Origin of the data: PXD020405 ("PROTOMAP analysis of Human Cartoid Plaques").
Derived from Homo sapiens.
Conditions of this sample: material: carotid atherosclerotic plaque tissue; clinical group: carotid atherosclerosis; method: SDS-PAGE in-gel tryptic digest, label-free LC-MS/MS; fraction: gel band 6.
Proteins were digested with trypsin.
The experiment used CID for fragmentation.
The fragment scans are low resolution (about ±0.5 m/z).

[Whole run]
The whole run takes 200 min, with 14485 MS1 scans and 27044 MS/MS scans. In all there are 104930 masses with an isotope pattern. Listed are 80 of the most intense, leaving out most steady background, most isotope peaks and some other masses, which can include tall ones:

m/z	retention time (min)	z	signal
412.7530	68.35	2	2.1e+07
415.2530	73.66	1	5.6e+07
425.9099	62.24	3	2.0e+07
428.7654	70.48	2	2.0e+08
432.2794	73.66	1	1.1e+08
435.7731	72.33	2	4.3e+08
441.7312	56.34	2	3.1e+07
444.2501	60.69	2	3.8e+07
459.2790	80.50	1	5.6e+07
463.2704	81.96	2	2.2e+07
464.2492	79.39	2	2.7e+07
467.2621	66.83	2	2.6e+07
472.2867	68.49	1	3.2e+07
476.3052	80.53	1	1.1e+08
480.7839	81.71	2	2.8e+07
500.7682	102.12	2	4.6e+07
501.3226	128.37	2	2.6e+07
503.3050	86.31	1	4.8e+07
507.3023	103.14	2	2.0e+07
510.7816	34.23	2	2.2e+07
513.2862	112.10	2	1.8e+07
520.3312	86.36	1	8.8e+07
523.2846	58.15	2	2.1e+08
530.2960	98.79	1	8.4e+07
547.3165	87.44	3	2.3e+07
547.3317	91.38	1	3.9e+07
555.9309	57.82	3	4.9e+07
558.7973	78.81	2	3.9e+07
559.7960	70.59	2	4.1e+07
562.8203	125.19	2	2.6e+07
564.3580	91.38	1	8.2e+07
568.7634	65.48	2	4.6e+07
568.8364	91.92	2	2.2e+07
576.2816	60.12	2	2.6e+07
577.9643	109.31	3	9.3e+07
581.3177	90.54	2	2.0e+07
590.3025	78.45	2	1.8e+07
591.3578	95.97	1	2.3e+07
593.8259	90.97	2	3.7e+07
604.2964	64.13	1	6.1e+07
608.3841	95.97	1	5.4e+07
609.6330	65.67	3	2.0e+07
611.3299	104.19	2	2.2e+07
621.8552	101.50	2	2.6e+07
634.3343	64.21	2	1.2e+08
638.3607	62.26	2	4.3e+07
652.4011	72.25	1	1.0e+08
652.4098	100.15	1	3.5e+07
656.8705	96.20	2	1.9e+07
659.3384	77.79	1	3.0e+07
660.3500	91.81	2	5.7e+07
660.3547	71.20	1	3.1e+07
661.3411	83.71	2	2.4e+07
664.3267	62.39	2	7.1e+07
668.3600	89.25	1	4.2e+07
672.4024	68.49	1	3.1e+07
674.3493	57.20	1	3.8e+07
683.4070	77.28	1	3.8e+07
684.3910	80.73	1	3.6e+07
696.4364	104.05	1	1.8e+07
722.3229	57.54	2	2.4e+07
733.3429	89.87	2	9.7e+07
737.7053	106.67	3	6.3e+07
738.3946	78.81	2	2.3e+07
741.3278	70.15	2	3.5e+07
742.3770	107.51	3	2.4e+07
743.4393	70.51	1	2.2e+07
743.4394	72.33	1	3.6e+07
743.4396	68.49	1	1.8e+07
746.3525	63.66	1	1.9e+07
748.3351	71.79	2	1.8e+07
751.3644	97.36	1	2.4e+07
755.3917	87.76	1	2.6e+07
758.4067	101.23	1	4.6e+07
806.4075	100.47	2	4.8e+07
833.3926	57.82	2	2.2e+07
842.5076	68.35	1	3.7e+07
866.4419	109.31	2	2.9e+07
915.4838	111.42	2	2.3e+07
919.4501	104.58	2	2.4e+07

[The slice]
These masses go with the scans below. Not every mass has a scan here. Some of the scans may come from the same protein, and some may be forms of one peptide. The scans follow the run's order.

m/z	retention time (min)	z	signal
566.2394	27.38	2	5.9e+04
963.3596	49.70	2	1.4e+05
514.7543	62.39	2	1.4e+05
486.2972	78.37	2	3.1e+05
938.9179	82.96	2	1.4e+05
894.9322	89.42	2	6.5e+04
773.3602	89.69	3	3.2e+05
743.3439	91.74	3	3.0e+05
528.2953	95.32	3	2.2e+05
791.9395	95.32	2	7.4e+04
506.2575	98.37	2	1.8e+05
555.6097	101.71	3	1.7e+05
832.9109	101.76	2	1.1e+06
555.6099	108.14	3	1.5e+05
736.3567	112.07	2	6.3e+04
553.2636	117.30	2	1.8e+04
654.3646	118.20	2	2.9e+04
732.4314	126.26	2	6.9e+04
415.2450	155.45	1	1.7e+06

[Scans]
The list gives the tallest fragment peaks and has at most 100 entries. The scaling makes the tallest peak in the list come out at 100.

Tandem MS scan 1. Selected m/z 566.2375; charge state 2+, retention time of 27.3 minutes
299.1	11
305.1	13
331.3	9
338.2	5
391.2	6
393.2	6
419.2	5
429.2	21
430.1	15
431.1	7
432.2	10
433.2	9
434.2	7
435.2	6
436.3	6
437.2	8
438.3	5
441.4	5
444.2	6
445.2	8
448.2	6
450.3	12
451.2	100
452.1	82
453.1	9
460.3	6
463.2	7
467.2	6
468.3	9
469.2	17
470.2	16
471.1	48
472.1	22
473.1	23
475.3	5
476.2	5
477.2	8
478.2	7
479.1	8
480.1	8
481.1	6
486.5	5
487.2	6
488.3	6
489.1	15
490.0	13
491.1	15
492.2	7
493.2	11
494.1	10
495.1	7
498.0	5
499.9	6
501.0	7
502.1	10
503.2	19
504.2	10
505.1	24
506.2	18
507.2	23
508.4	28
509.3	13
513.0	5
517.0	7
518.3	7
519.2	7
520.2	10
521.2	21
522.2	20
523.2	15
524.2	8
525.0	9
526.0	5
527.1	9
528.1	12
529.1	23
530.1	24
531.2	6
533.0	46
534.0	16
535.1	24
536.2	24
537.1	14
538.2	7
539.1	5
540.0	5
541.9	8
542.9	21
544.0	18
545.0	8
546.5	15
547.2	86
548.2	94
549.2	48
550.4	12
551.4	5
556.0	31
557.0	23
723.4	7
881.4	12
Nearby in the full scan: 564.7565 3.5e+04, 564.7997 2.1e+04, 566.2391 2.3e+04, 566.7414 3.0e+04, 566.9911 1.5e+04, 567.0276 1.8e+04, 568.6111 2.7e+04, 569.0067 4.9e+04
Peak assignments: 338.2 is b3; 391.2 is b4-H2O; 448.2 is y4; 723.4 is y6; 881.4 is y8
Candidates, best first:
1. SYSAC(pam)TTDGR (low, 40%)
Source protein: Matrix metalloproteinase-9 (MMP9, P14780), if the peptide is right

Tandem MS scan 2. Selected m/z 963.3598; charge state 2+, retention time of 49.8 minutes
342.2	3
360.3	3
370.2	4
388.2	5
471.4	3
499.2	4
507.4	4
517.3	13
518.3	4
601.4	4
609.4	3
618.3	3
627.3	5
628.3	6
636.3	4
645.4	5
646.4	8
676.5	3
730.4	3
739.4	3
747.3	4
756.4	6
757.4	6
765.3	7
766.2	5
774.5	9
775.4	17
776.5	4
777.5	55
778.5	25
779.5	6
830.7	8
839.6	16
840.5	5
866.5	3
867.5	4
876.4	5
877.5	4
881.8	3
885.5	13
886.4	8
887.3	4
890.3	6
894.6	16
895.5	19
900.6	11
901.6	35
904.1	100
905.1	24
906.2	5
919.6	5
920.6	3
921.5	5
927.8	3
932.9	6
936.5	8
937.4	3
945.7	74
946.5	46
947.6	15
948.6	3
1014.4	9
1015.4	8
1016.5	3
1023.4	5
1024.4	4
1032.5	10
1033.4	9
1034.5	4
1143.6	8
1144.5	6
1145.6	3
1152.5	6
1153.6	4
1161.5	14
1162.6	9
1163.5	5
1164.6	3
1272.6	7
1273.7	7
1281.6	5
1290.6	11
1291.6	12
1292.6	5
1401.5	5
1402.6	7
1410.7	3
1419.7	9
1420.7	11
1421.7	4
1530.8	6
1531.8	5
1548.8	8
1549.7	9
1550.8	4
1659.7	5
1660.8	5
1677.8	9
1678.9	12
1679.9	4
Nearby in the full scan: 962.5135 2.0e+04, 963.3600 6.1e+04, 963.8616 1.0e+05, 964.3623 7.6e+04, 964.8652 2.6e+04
Peak assignments: 360.3 is y3-H2O; 370.2 is b3-NH3; 499.2 is b4-NH3; 507.4 is y4; 618.3 is y5-H2O; 627.3 is b5-H2O; 628.3 is b5-NH3; 636.3 is y5; 645.4 is b5; 756.4 is b6-H2O; 765.3 is y6; 774.5 is b6; 839.6 is b13^2+; 876.4 is y7-H2O; 885.5 is b7-H2O; 894.6 is y7; 904.1 is b14^2+; 1014.4 is b8-H2O; 1023.4 is y8; 1024.4 is y8 iso1; 1032.5 is b8; 1143.6 is b9-H2O; 1152.5 is y9; 1153.6 is y9 iso1; 1161.5 is b9; 1162.6 is b9 iso1; 1272.6 is b10-H2O; 1281.6 is y10; 1290.6 is b10; 1402.6 is b11-NH3; 1410.7 is y11; 1419.7 is b11; 1530.8 is b12-H2O; 1548.8 is b12; 1549.7 is b12 iso1; 1659.7 is b13-H2O; 1677.8 is b13
Candidates, best first:
1. EKEEEEEEEEEEEET (high, 99%)
Source protein: Podocan (PODN, Q7Z5L7)

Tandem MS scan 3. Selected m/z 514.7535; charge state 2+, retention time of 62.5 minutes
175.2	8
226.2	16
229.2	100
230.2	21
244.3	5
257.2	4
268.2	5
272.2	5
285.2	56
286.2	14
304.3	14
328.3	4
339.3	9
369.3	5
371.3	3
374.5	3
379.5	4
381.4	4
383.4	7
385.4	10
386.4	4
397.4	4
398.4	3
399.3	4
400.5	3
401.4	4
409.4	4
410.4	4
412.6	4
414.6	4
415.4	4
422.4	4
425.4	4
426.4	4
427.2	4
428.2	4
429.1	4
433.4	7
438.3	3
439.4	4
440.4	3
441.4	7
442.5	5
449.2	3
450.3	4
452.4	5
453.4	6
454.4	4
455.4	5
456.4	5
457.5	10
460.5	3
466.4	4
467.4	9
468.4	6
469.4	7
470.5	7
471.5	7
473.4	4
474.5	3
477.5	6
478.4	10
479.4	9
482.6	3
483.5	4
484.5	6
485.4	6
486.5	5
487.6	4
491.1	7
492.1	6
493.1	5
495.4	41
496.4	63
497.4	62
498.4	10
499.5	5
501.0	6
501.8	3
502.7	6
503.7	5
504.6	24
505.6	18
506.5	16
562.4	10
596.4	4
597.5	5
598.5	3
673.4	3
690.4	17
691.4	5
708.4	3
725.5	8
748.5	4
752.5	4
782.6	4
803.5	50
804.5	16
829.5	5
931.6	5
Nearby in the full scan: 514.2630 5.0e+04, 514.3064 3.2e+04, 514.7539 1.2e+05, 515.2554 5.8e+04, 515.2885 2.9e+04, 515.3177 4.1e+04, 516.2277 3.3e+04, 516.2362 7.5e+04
Peak assignments: 175.2 is y1; 226.2 is b2; 304.3 is y2; 339.3 is b3; 433.4 is y3; 450.3 is b4-NH3; 457.5 is y7-H2O^2+; 467.4 is b4; 562.4 is y4; 596.4 is b5; 690.4 is y5; 691.4 is y5 iso1; 708.4 is b6-NH3; 725.5 is b6; 803.5 is y6; 804.5 is y6 iso1; 931.6 is y7
Candidates, best first:
1. PQLQEEER (high, 99%)
Source protein: Phospholipid transfer protein (PLTP, P55058)

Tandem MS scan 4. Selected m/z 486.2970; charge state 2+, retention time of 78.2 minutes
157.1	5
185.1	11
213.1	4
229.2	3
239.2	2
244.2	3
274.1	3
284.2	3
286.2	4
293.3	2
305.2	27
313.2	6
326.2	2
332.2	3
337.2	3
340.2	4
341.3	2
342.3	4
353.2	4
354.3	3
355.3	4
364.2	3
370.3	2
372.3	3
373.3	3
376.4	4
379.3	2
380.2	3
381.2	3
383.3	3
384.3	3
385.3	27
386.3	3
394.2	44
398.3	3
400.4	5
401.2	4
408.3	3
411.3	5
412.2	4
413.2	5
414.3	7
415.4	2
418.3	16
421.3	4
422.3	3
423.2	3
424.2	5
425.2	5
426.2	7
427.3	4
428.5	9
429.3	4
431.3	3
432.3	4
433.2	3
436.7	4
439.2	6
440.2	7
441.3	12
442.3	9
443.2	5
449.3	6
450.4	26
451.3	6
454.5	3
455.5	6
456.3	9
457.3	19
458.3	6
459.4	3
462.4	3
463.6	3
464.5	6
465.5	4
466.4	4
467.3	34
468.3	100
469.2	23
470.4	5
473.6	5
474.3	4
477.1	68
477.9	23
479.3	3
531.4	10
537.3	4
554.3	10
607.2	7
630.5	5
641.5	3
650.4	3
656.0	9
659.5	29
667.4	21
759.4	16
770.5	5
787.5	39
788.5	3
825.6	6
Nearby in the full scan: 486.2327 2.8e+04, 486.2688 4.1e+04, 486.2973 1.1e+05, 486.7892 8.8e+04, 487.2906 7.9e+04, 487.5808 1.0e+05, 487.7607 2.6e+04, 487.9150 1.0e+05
Peak assignments: 157.1 is a2; 185.1 is b2; 244.2 is y2; 385.3 is y7-H2O^2+; 394.2 is y7^2+; 418.3 is y4; 424.2 is b4-NH3; 441.3 is b4; 477.1 is parent-H2O^2+; 531.4 is y5; 537.3 is b5-NH3; 554.3 is b5; 659.5 is y6; 770.5 is y7-NH3; 787.5 is y7; 788.5 is y7 iso1
Candidates, best first:
1. SPKKISSPK (high, 99%)
Source protein: ATPase family AAA domain-containing protein 5 (ATAD5, Q96QE3)

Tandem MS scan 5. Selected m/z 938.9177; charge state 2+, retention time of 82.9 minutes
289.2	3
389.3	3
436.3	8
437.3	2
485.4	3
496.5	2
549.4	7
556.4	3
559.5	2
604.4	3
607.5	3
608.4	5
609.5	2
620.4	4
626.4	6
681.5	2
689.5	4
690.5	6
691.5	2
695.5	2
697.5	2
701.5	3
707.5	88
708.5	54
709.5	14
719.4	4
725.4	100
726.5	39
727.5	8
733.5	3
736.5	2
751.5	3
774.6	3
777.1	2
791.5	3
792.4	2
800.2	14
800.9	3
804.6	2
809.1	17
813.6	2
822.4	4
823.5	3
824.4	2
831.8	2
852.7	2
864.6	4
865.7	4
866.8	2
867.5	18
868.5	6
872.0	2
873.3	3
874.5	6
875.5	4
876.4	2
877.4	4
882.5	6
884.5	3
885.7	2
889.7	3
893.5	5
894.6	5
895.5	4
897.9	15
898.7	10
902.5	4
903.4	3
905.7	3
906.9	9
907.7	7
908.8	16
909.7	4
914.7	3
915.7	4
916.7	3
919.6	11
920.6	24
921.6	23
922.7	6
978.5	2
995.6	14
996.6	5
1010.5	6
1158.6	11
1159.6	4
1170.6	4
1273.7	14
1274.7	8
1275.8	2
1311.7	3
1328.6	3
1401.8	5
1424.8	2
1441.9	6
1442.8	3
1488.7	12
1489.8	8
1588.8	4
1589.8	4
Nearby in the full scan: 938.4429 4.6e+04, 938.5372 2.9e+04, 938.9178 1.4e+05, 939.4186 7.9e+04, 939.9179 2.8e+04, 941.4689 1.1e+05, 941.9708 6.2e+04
Peak assignments: 289.2 is y3; 389.3 is b3; 436.3 is y4; 437.3 is y4 iso1; 549.4 is y5; 604.4 is b5; 620.4 is y6; 689.5 is y7-H2O; 707.5 is y7; 719.4 is b6; 800.2 is y14-H2O^2+; 809.1 is y14^2+; 864.6 is b7-H2O; 867.5 is y8; 868.5 is y8 iso1; 882.5 is b7; 978.5 is y9-NH3; 995.6 is y9; 996.6 is y9 iso1; 1010.5 is b8; 1158.6 is y10; 1159.6 is y10 iso1; 1170.6 is b9; 1273.7 is y11; 1274.7 is y11 iso1; 1328.6 is b11; 1424.8 is b12-NH3; 1441.9 is b12; 1442.8 is b12 iso1; 1488.7 is y13; 1489.8 is y13 iso1; 1588.8 is b13; 1589.8 is b13 iso1
Candidates, best first:
1. FIQSQDYQC(cam)SALM(ox)GGR (high, 99%)
Source protein: Macrophage colony-stimulating factor 1 receptor (CSF1R, P07333)

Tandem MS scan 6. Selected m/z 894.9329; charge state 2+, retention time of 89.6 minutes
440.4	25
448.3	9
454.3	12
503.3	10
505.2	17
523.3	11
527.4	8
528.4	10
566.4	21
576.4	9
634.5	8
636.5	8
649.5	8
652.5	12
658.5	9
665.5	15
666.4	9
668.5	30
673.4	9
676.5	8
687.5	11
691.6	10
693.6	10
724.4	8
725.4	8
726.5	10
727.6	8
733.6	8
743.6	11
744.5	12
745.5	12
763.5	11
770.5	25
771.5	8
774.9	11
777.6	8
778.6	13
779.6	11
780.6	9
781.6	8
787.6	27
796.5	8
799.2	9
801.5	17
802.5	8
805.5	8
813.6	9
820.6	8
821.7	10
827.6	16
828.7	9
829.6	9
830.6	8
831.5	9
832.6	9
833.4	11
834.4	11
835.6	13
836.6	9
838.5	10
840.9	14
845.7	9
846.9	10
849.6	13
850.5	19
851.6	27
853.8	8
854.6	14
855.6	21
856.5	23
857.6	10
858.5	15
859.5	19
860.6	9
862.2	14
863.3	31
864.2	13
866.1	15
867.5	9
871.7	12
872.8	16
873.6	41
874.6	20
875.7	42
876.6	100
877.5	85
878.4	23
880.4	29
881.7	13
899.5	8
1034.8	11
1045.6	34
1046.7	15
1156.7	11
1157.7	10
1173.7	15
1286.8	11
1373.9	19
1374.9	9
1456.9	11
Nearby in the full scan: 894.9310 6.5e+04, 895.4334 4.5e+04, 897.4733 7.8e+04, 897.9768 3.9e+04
Peak assignments: 448.3 is y3; 503.3 is b5; 576.4 is y4; 687.5 is y11^2+ or y5-NH3; 726.5 is b7-H2O; 744.5 is b7; 787.6 is y13^2+; 801.5 is y6; 802.5 is y6 iso1; 873.6 is b8-H2O; 874.6 is b8-H2O iso1; 1045.6 is y8; 1046.7 is y8 iso1; 1173.7 is y9; 1286.8 is y10; 1373.9 is y11; 1374.9 is y11 iso1; 1456.9 is b13
Candidates, best first:
1. SQSLSLQM(ox)PPQQDWK (high, 99%)
Source protein: AMP deaminase 3 (AMPD3, Q01432)

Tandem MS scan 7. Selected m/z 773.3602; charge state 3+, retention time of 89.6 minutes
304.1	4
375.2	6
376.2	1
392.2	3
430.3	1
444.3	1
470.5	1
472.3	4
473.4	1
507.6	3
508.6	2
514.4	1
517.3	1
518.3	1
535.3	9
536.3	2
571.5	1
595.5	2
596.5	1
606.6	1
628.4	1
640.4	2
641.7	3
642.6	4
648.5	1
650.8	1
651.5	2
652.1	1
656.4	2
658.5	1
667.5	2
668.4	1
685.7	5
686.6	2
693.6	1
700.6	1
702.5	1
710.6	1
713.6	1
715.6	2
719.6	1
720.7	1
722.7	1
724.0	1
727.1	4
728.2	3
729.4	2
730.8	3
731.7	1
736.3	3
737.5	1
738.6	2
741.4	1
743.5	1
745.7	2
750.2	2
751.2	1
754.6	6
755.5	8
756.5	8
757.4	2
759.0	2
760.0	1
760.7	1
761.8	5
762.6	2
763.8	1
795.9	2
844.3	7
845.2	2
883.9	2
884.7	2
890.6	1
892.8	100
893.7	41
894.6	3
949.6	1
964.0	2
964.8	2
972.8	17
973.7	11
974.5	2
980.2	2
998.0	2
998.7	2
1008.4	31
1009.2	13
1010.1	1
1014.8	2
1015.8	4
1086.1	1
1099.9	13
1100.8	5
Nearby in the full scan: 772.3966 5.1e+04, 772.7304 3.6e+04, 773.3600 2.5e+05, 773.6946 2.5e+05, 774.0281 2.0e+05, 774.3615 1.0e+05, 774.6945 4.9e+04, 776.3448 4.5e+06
Peak assignments: 304.1 is b2; 375.2 is b3; 376.2 is b3 iso1; 535.3 is b4; 536.3 is b4 iso1; 685.7 is y14^2+; 892.8 is y18^2+; 972.8 is y19^2+; 1008.4 is y20^2+
Candidates, best first:
1. C(cam)E(me)AC(cam)PPGYSGPTHQGVGLAFAK (fairly high, 90%)
Source protein: Cartilage oligomeric matrix protein (COMP, P49747)

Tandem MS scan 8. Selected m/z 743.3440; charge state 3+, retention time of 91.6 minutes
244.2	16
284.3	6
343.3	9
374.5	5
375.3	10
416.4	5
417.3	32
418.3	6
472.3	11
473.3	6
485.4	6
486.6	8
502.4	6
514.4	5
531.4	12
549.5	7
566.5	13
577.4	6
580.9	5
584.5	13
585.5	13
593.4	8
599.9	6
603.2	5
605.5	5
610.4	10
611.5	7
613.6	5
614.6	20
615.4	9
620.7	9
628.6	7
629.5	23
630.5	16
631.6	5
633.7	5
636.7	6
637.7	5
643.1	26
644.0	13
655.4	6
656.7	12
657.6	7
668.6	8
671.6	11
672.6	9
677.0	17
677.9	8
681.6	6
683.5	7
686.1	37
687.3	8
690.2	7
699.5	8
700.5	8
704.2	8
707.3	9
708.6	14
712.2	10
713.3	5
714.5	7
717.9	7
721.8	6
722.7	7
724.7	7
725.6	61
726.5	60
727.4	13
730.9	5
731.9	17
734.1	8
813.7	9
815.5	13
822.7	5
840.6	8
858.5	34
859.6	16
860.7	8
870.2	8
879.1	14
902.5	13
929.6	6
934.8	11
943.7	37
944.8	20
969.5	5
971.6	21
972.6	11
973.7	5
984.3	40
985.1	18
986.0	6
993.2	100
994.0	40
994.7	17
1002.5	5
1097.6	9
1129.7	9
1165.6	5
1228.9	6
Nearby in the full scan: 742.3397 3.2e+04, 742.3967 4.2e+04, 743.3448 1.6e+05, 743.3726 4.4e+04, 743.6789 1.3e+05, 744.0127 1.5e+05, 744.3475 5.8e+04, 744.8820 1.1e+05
Peak assignments: 244.2 is y2; 343.3 is y3; 472.3 is y4; 486.6 is y9^2+; 566.5 is y10^2+; 629.5 is b10^2+; 677.0 is b11-H2O^2+; 686.1 is b11^2+; 840.6 is y8-H2O; 858.5 is y8; 859.6 is y8 iso1; 879.1 is b15^2+; 943.7 is b16^2+; 969.5 is b8; 971.6 is y9; 972.6 is y9 iso1; 984.3 is b17-H2O^2+; 993.2 is b17^2+; 1097.6 is b9
Candidates, best first:
1. KC(cam)SYTE(me)DAQC(cam)IDGTIEVPK (very low, 30%)
2. KC(cam)SYTED(me)AQC(cam)IDGTIEVPK (very low, 30%)
3. K(me)C(cam)SYTEDAQC(cam)IDGTIEVPK (very low, 20%)
These differ only in where the modification sits.
Source protein: Beta-2-glycoprotein 1 (APOH, P02749)

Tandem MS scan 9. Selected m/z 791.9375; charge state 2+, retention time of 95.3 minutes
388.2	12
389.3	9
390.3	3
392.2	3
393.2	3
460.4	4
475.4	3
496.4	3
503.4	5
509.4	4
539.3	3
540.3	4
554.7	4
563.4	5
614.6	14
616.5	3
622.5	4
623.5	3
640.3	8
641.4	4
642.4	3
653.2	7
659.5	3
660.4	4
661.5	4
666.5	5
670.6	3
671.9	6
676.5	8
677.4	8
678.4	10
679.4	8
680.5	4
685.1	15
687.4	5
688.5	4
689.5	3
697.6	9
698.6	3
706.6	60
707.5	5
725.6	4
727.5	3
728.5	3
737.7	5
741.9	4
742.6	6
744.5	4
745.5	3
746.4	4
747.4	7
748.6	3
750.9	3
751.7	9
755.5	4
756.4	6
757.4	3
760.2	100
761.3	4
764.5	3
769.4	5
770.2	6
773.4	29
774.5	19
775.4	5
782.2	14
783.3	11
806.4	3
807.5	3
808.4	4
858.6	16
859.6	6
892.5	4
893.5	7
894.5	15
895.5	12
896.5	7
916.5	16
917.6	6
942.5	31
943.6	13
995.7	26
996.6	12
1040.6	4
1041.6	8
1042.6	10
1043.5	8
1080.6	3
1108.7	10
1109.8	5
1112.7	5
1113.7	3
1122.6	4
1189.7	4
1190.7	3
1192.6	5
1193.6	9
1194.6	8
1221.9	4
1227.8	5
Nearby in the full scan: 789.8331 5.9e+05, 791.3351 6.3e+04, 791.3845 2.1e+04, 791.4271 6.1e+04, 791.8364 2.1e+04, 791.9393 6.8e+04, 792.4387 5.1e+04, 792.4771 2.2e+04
Peak assignments: 475.4 is b4; 503.4 is y5; 616.5 is y6; 685.1 is y12^2+; 697.6 is a6; 725.6 is b6; 727.5 is y7-NH3; 744.5 is y7; 858.6 is y8; 859.6 is y8 iso1; 995.7 is y9; 996.6 is y9 iso1; 1080.6 is b9; 1108.7 is y10; 1109.8 is y10 iso1
Candidates, best first:
1. TLM(ox)ILHNQITGIGR (fairly high, 90%)
Source protein: Podocan (PODN, Q7Z5L7)

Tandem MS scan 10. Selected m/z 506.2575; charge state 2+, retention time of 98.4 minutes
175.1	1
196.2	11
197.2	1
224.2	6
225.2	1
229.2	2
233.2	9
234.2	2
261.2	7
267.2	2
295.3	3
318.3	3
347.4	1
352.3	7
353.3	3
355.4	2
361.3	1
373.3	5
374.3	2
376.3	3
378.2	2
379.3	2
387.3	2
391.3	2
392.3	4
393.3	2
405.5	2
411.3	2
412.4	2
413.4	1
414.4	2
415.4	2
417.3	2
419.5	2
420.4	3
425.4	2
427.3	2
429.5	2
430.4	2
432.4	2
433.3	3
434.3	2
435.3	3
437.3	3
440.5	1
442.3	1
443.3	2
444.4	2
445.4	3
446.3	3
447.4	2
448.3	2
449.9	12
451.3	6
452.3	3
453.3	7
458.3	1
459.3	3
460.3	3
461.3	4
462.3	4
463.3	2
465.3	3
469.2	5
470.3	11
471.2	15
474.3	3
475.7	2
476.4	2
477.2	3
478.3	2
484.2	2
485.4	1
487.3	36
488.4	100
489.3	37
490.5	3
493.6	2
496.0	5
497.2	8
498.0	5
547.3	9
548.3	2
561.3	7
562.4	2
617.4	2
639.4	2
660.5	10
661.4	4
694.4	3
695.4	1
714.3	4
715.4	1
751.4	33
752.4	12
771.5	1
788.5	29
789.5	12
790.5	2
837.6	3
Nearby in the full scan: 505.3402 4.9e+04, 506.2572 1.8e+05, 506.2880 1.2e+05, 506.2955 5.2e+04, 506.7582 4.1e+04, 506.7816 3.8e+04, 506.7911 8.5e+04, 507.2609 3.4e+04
Peak assignments: 233.2 is a2; 261.2 is b2; 318.3 is b3; 373.3 is y3; 449.9 is y7^2+; 465.3 is b4; 547.3 is y4; 548.3 is y4 iso1; 639.4 is b5; 694.4 is y5; 695.4 is y5 iso1; 751.4 is y6; 752.4 is y6 iso1
Candidates, best first:
1. LFGFC(pam)PTR (low, 40%)
Source protein: Matrix metalloproteinase-9 (MMP9, P14780), if the peptide is right

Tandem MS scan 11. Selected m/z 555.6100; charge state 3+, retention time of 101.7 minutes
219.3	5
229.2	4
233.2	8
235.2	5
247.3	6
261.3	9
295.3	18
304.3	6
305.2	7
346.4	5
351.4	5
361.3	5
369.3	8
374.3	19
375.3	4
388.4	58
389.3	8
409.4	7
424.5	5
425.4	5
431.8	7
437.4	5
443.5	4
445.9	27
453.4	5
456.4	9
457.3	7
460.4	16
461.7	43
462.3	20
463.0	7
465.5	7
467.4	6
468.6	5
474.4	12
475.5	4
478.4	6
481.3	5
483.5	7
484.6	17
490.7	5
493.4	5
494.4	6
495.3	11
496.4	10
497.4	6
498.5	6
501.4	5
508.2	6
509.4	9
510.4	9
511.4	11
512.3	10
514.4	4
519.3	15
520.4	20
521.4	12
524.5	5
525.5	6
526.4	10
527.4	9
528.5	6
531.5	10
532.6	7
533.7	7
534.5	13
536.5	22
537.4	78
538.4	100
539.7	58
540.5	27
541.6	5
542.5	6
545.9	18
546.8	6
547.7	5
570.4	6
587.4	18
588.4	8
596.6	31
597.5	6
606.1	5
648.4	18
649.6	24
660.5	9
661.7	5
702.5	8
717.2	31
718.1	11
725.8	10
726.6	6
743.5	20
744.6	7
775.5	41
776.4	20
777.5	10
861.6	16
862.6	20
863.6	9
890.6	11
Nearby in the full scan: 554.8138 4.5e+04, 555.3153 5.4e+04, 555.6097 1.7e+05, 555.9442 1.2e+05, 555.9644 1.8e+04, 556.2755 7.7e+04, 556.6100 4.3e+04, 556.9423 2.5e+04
Peak assignments: 233.2 is b2; 304.3 is y2; 388.4 is y6^2+; 445.9 is b8^2+; 456.4 is b4-H2O; 461.7 is y7^2+; 474.4 is b4; 475.5 is b4 iso1; 511.4 is y8^2+; 531.5 is y4; 539.7 is y9^2+; 587.4 is b5; 588.4 is b5 iso1; 596.6 is y10^2+; 660.5 is y11^2+; 717.2 is y12^2+; 743.5 is b7; 744.6 is b7 iso1; 775.5 is y6; 776.4 is y6 iso1; 890.6 is b8
Candidates, best first:
1. TMLQIGVM(ox)PM(ox)LNER (high, 99%)
Source protein: Phospholipid transfer protein (PLTP, P55058)

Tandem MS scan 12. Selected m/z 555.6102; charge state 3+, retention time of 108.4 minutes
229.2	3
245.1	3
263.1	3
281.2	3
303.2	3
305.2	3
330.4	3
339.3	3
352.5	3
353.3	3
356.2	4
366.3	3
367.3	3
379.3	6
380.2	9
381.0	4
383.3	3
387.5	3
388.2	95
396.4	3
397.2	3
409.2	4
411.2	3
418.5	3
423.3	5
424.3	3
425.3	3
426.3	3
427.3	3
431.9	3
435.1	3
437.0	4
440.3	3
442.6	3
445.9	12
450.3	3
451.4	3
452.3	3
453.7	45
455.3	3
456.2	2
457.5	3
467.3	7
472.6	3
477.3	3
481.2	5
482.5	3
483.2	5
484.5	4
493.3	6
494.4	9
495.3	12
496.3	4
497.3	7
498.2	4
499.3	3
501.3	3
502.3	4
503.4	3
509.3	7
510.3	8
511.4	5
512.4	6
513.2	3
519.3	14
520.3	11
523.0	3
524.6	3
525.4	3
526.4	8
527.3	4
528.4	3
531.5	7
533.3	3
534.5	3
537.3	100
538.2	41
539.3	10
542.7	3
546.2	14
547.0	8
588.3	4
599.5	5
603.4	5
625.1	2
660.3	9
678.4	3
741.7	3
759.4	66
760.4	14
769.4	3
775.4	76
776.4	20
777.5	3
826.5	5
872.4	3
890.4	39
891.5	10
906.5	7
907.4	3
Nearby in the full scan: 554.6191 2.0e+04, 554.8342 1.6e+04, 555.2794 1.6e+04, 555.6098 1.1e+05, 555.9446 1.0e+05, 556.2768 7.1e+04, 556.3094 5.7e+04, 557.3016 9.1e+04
The same precursor as scan 11, but 7 min later. A modification may sit on another residue here, which would move the fragments between the two sites. The peaks in common include that scan's b8, b8^2+, y6 and y6^2+.
Peak assignments: 380.2 is b7^2+; 388.2 is y6^2+; 445.9 is b8^2+; 453.7 is y7^2+; 494.4 is b9^2+ or y8-H2O^2+; 603.4 is b5; 660.3 is b6; 759.4 is b7; 760.4 is b7 iso1; 775.4 is y6; 776.4 is y6 iso1; 890.4 is b8; 891.5 is b8 iso1; 906.5 is y7; 907.4 is y7 iso1
Candidates, best first:
1. TM(ox)LQIGVMPM(ox)LNER (high, 99%)
Source protein: Phospholipid transfer protein (PLTP, P55058)

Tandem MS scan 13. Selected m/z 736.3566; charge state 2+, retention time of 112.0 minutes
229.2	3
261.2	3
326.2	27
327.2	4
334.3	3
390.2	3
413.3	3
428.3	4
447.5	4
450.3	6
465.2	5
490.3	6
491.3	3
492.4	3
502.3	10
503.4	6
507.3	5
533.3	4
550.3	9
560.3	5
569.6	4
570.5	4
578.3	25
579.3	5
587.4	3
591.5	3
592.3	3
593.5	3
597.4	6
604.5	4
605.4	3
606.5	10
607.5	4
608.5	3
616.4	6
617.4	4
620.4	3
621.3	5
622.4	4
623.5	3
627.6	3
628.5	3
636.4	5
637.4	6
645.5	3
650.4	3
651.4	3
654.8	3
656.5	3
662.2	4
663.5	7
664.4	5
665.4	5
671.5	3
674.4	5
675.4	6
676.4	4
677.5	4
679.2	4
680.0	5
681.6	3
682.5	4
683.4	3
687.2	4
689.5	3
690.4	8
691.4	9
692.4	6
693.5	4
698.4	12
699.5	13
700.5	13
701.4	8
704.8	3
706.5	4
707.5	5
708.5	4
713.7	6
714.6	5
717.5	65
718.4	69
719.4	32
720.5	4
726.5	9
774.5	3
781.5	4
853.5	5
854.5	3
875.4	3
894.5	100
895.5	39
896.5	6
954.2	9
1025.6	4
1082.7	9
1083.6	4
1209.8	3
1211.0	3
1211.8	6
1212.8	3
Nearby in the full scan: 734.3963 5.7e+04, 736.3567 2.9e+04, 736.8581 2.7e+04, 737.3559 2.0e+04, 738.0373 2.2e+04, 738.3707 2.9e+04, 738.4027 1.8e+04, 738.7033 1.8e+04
Peak assignments: 261.2 is b2; 450.3 is y3; 550.3 is a5; 560.3 is b5-H2O; 578.3 is b5; 597.4 is y4; 606.5 is y10^2+; 675.4 is b6; 698.4 is y5; 774.5 is b7; 875.4 is b8; 894.5 is y7; 895.5 is y7 iso1; 1025.6 is y8; 1082.7 is y9; 1083.6 is y9 iso1
Candidates, best first:
1. IFEGMPVTFTC(cam)R(me) (fairly high, 85%)
Source protein: Palladin (PALLD, Q8WX93)

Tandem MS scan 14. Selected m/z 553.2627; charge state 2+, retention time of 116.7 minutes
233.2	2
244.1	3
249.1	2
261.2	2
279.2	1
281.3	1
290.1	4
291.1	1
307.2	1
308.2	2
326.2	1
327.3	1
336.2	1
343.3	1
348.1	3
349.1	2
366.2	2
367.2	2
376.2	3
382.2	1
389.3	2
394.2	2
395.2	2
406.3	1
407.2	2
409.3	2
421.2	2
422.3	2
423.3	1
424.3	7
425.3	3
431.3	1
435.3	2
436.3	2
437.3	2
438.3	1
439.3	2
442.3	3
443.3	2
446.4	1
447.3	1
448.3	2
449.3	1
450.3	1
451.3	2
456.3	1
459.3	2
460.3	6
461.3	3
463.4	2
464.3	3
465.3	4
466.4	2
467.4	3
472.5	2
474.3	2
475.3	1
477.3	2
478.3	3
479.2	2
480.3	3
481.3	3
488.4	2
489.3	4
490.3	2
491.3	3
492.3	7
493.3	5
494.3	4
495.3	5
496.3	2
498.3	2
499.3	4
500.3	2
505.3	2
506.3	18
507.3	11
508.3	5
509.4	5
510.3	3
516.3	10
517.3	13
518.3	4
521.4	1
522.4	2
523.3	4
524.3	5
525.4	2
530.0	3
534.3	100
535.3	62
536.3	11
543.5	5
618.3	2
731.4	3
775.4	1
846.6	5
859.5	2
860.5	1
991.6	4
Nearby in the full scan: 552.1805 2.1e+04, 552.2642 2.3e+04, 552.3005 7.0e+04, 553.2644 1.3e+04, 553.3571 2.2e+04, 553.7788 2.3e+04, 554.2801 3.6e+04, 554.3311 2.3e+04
Peak assignments: none
Candidates, best first: unknown

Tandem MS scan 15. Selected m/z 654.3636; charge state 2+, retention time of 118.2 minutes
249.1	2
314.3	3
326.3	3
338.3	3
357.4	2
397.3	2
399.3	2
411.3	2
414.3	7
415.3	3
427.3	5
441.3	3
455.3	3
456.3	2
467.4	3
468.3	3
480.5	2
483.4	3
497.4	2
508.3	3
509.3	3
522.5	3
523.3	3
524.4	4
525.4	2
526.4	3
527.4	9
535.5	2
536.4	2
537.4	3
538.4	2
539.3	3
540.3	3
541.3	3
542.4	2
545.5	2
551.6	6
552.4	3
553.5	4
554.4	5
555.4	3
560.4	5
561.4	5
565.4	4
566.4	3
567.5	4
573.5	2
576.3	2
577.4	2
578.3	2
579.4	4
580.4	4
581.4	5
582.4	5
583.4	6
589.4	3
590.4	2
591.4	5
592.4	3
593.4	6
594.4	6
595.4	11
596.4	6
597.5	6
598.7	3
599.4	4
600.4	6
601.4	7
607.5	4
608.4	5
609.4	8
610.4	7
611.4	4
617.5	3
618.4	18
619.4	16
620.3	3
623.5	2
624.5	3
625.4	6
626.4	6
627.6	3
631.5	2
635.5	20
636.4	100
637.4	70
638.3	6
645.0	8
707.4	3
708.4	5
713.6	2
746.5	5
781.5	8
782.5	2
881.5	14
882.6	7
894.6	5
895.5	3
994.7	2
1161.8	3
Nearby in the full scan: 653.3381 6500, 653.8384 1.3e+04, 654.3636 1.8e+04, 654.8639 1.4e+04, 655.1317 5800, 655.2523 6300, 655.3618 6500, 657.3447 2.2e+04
Peak assignments: 314.3 is b3; 397.3 is y4-NH3; 399.3 is a4; 414.3 is y4; 427.3 is b4; 524.4 is b5; 527.4 is y5; 577.4 is b6-H2O; 581.4 is y6-NH3; 595.4 is b6; 596.4 is b6 iso1; 781.5 is b8; 782.5 is b8 iso1; 881.5 is y9; 882.6 is y9 iso1; 894.6 is b9; 895.5 is b9 iso1; 994.7 is y10; 1161.8 is b12
Candidates, best first:
1. LAELPADALGPLQ (fairly high, 90%)
Source protein: Insulin-like growth factor-binding protein complex acid labile subunit (IGFALS, P35858)

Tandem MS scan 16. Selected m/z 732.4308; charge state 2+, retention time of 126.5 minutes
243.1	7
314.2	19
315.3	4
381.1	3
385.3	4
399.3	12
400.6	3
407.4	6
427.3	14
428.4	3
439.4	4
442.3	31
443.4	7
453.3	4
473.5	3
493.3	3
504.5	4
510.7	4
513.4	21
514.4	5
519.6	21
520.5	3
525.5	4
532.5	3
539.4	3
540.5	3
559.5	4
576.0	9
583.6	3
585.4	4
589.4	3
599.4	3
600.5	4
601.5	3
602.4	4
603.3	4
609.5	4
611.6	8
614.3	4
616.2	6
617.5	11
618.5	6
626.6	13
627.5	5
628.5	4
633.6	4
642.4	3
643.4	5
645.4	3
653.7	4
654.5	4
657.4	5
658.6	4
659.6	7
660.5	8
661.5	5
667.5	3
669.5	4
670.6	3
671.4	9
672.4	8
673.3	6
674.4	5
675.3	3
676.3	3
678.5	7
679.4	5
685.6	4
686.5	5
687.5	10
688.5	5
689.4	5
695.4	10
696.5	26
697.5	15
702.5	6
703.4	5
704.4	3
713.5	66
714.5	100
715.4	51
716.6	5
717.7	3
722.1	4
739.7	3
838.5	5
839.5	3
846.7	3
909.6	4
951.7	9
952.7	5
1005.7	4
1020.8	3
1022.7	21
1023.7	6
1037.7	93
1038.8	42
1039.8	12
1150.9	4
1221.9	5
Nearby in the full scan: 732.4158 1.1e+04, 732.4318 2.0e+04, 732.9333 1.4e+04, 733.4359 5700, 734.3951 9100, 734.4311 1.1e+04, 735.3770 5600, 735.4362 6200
Peak assignments: 243.1 is b2; 314.2 is b3; 399.3 is a4; 427.3 is b4; 428.4 is b4 iso1; 442.3 is y4; 443.4 is y4 iso1; 513.4 is y5; 514.4 is y5 iso1; 519.6 is y10^2+; 576.0 is y11^2+; 609.5 is y6-NH3; 626.6 is y6; 627.5 is y6 iso1; 838.5 is b8; 839.5 is b8 iso1; 951.7 is b9; 952.7 is b9 iso1; 1005.7 is b10-NH3; 1022.7 is b10; 1023.7 is b10 iso1; 1037.7 is y10; 1038.8 is y10 iso1; 1221.9 is y12
Candidates, best first:
1. LEALPNSLLAPLGR (fairly high, 95%)
Source protein: Insulin-like growth factor-binding protein complex acid labile subunit (IGFALS, P35858)

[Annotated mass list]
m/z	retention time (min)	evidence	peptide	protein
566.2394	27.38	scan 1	SYSAC(pam)TTDGR (only a guess)	MMP9, if the peptide is right
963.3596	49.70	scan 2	EKEEEEEEEEEEEET	PODN
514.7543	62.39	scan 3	PQLQEEER	PLTP
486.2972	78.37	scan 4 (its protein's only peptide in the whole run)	SPKKISSPK	ATAD5 (rests on one peptide)
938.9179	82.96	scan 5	FIQSQDYQC(cam)SALM(ox)GGR	CSF1R
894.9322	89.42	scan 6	SQSLSLQM(ox)PPQQDWK	AMPD3
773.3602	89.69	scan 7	C(cam)E(me)AC(cam)PPGYSGPTHQGVGLAFAK	COMP
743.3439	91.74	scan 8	KC(cam)SYTE(me)DAQC(cam)IDGTIEVPK (site uncertain)	APOH
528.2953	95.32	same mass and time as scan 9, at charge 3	TLM(ox)ILHNQITGIGR	PODN
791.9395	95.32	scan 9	TLM(ox)ILHNQITGIGR	PODN
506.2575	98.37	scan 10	LFGFC(pam)PTR (only a guess)	MMP9, if the peptide is right
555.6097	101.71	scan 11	TMLQIGVM(ox)PM(ox)LNER	PLTP
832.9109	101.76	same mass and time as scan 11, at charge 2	TMLQIGVM(ox)PM(ox)LNER	PLTP
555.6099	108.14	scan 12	TM(ox)LQIGVMPM(ox)LNER	PLTP
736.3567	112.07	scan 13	IFEGMPVTFTC(cam)R(me)	PALLD
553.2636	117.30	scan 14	unknown	-
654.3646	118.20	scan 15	LAELPADALGPLQ	IGFALS
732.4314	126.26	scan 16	LEALPNSLLAPLGR	IGFALS
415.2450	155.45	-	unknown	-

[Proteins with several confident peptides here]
- Scans 2 and 9: 2 peptides of Podocan (PODN, Q7Z5L7). These scans cover residues 384-397 and 598-612 of its 613 residues.
- Scans 3, 11 and 12: 2 peptides of Phospholipid transfer protein (PLTP, P55058). These scans cover residues 255-262 and 416-429 of its 493 residues.
- Scans 15 and 16: 2 peptides of Insulin-like growth factor-binding protein complex acid labile subunit (IGFALS, P35858). These scans cover residues 470-482 and 494-507 of its 605 residues.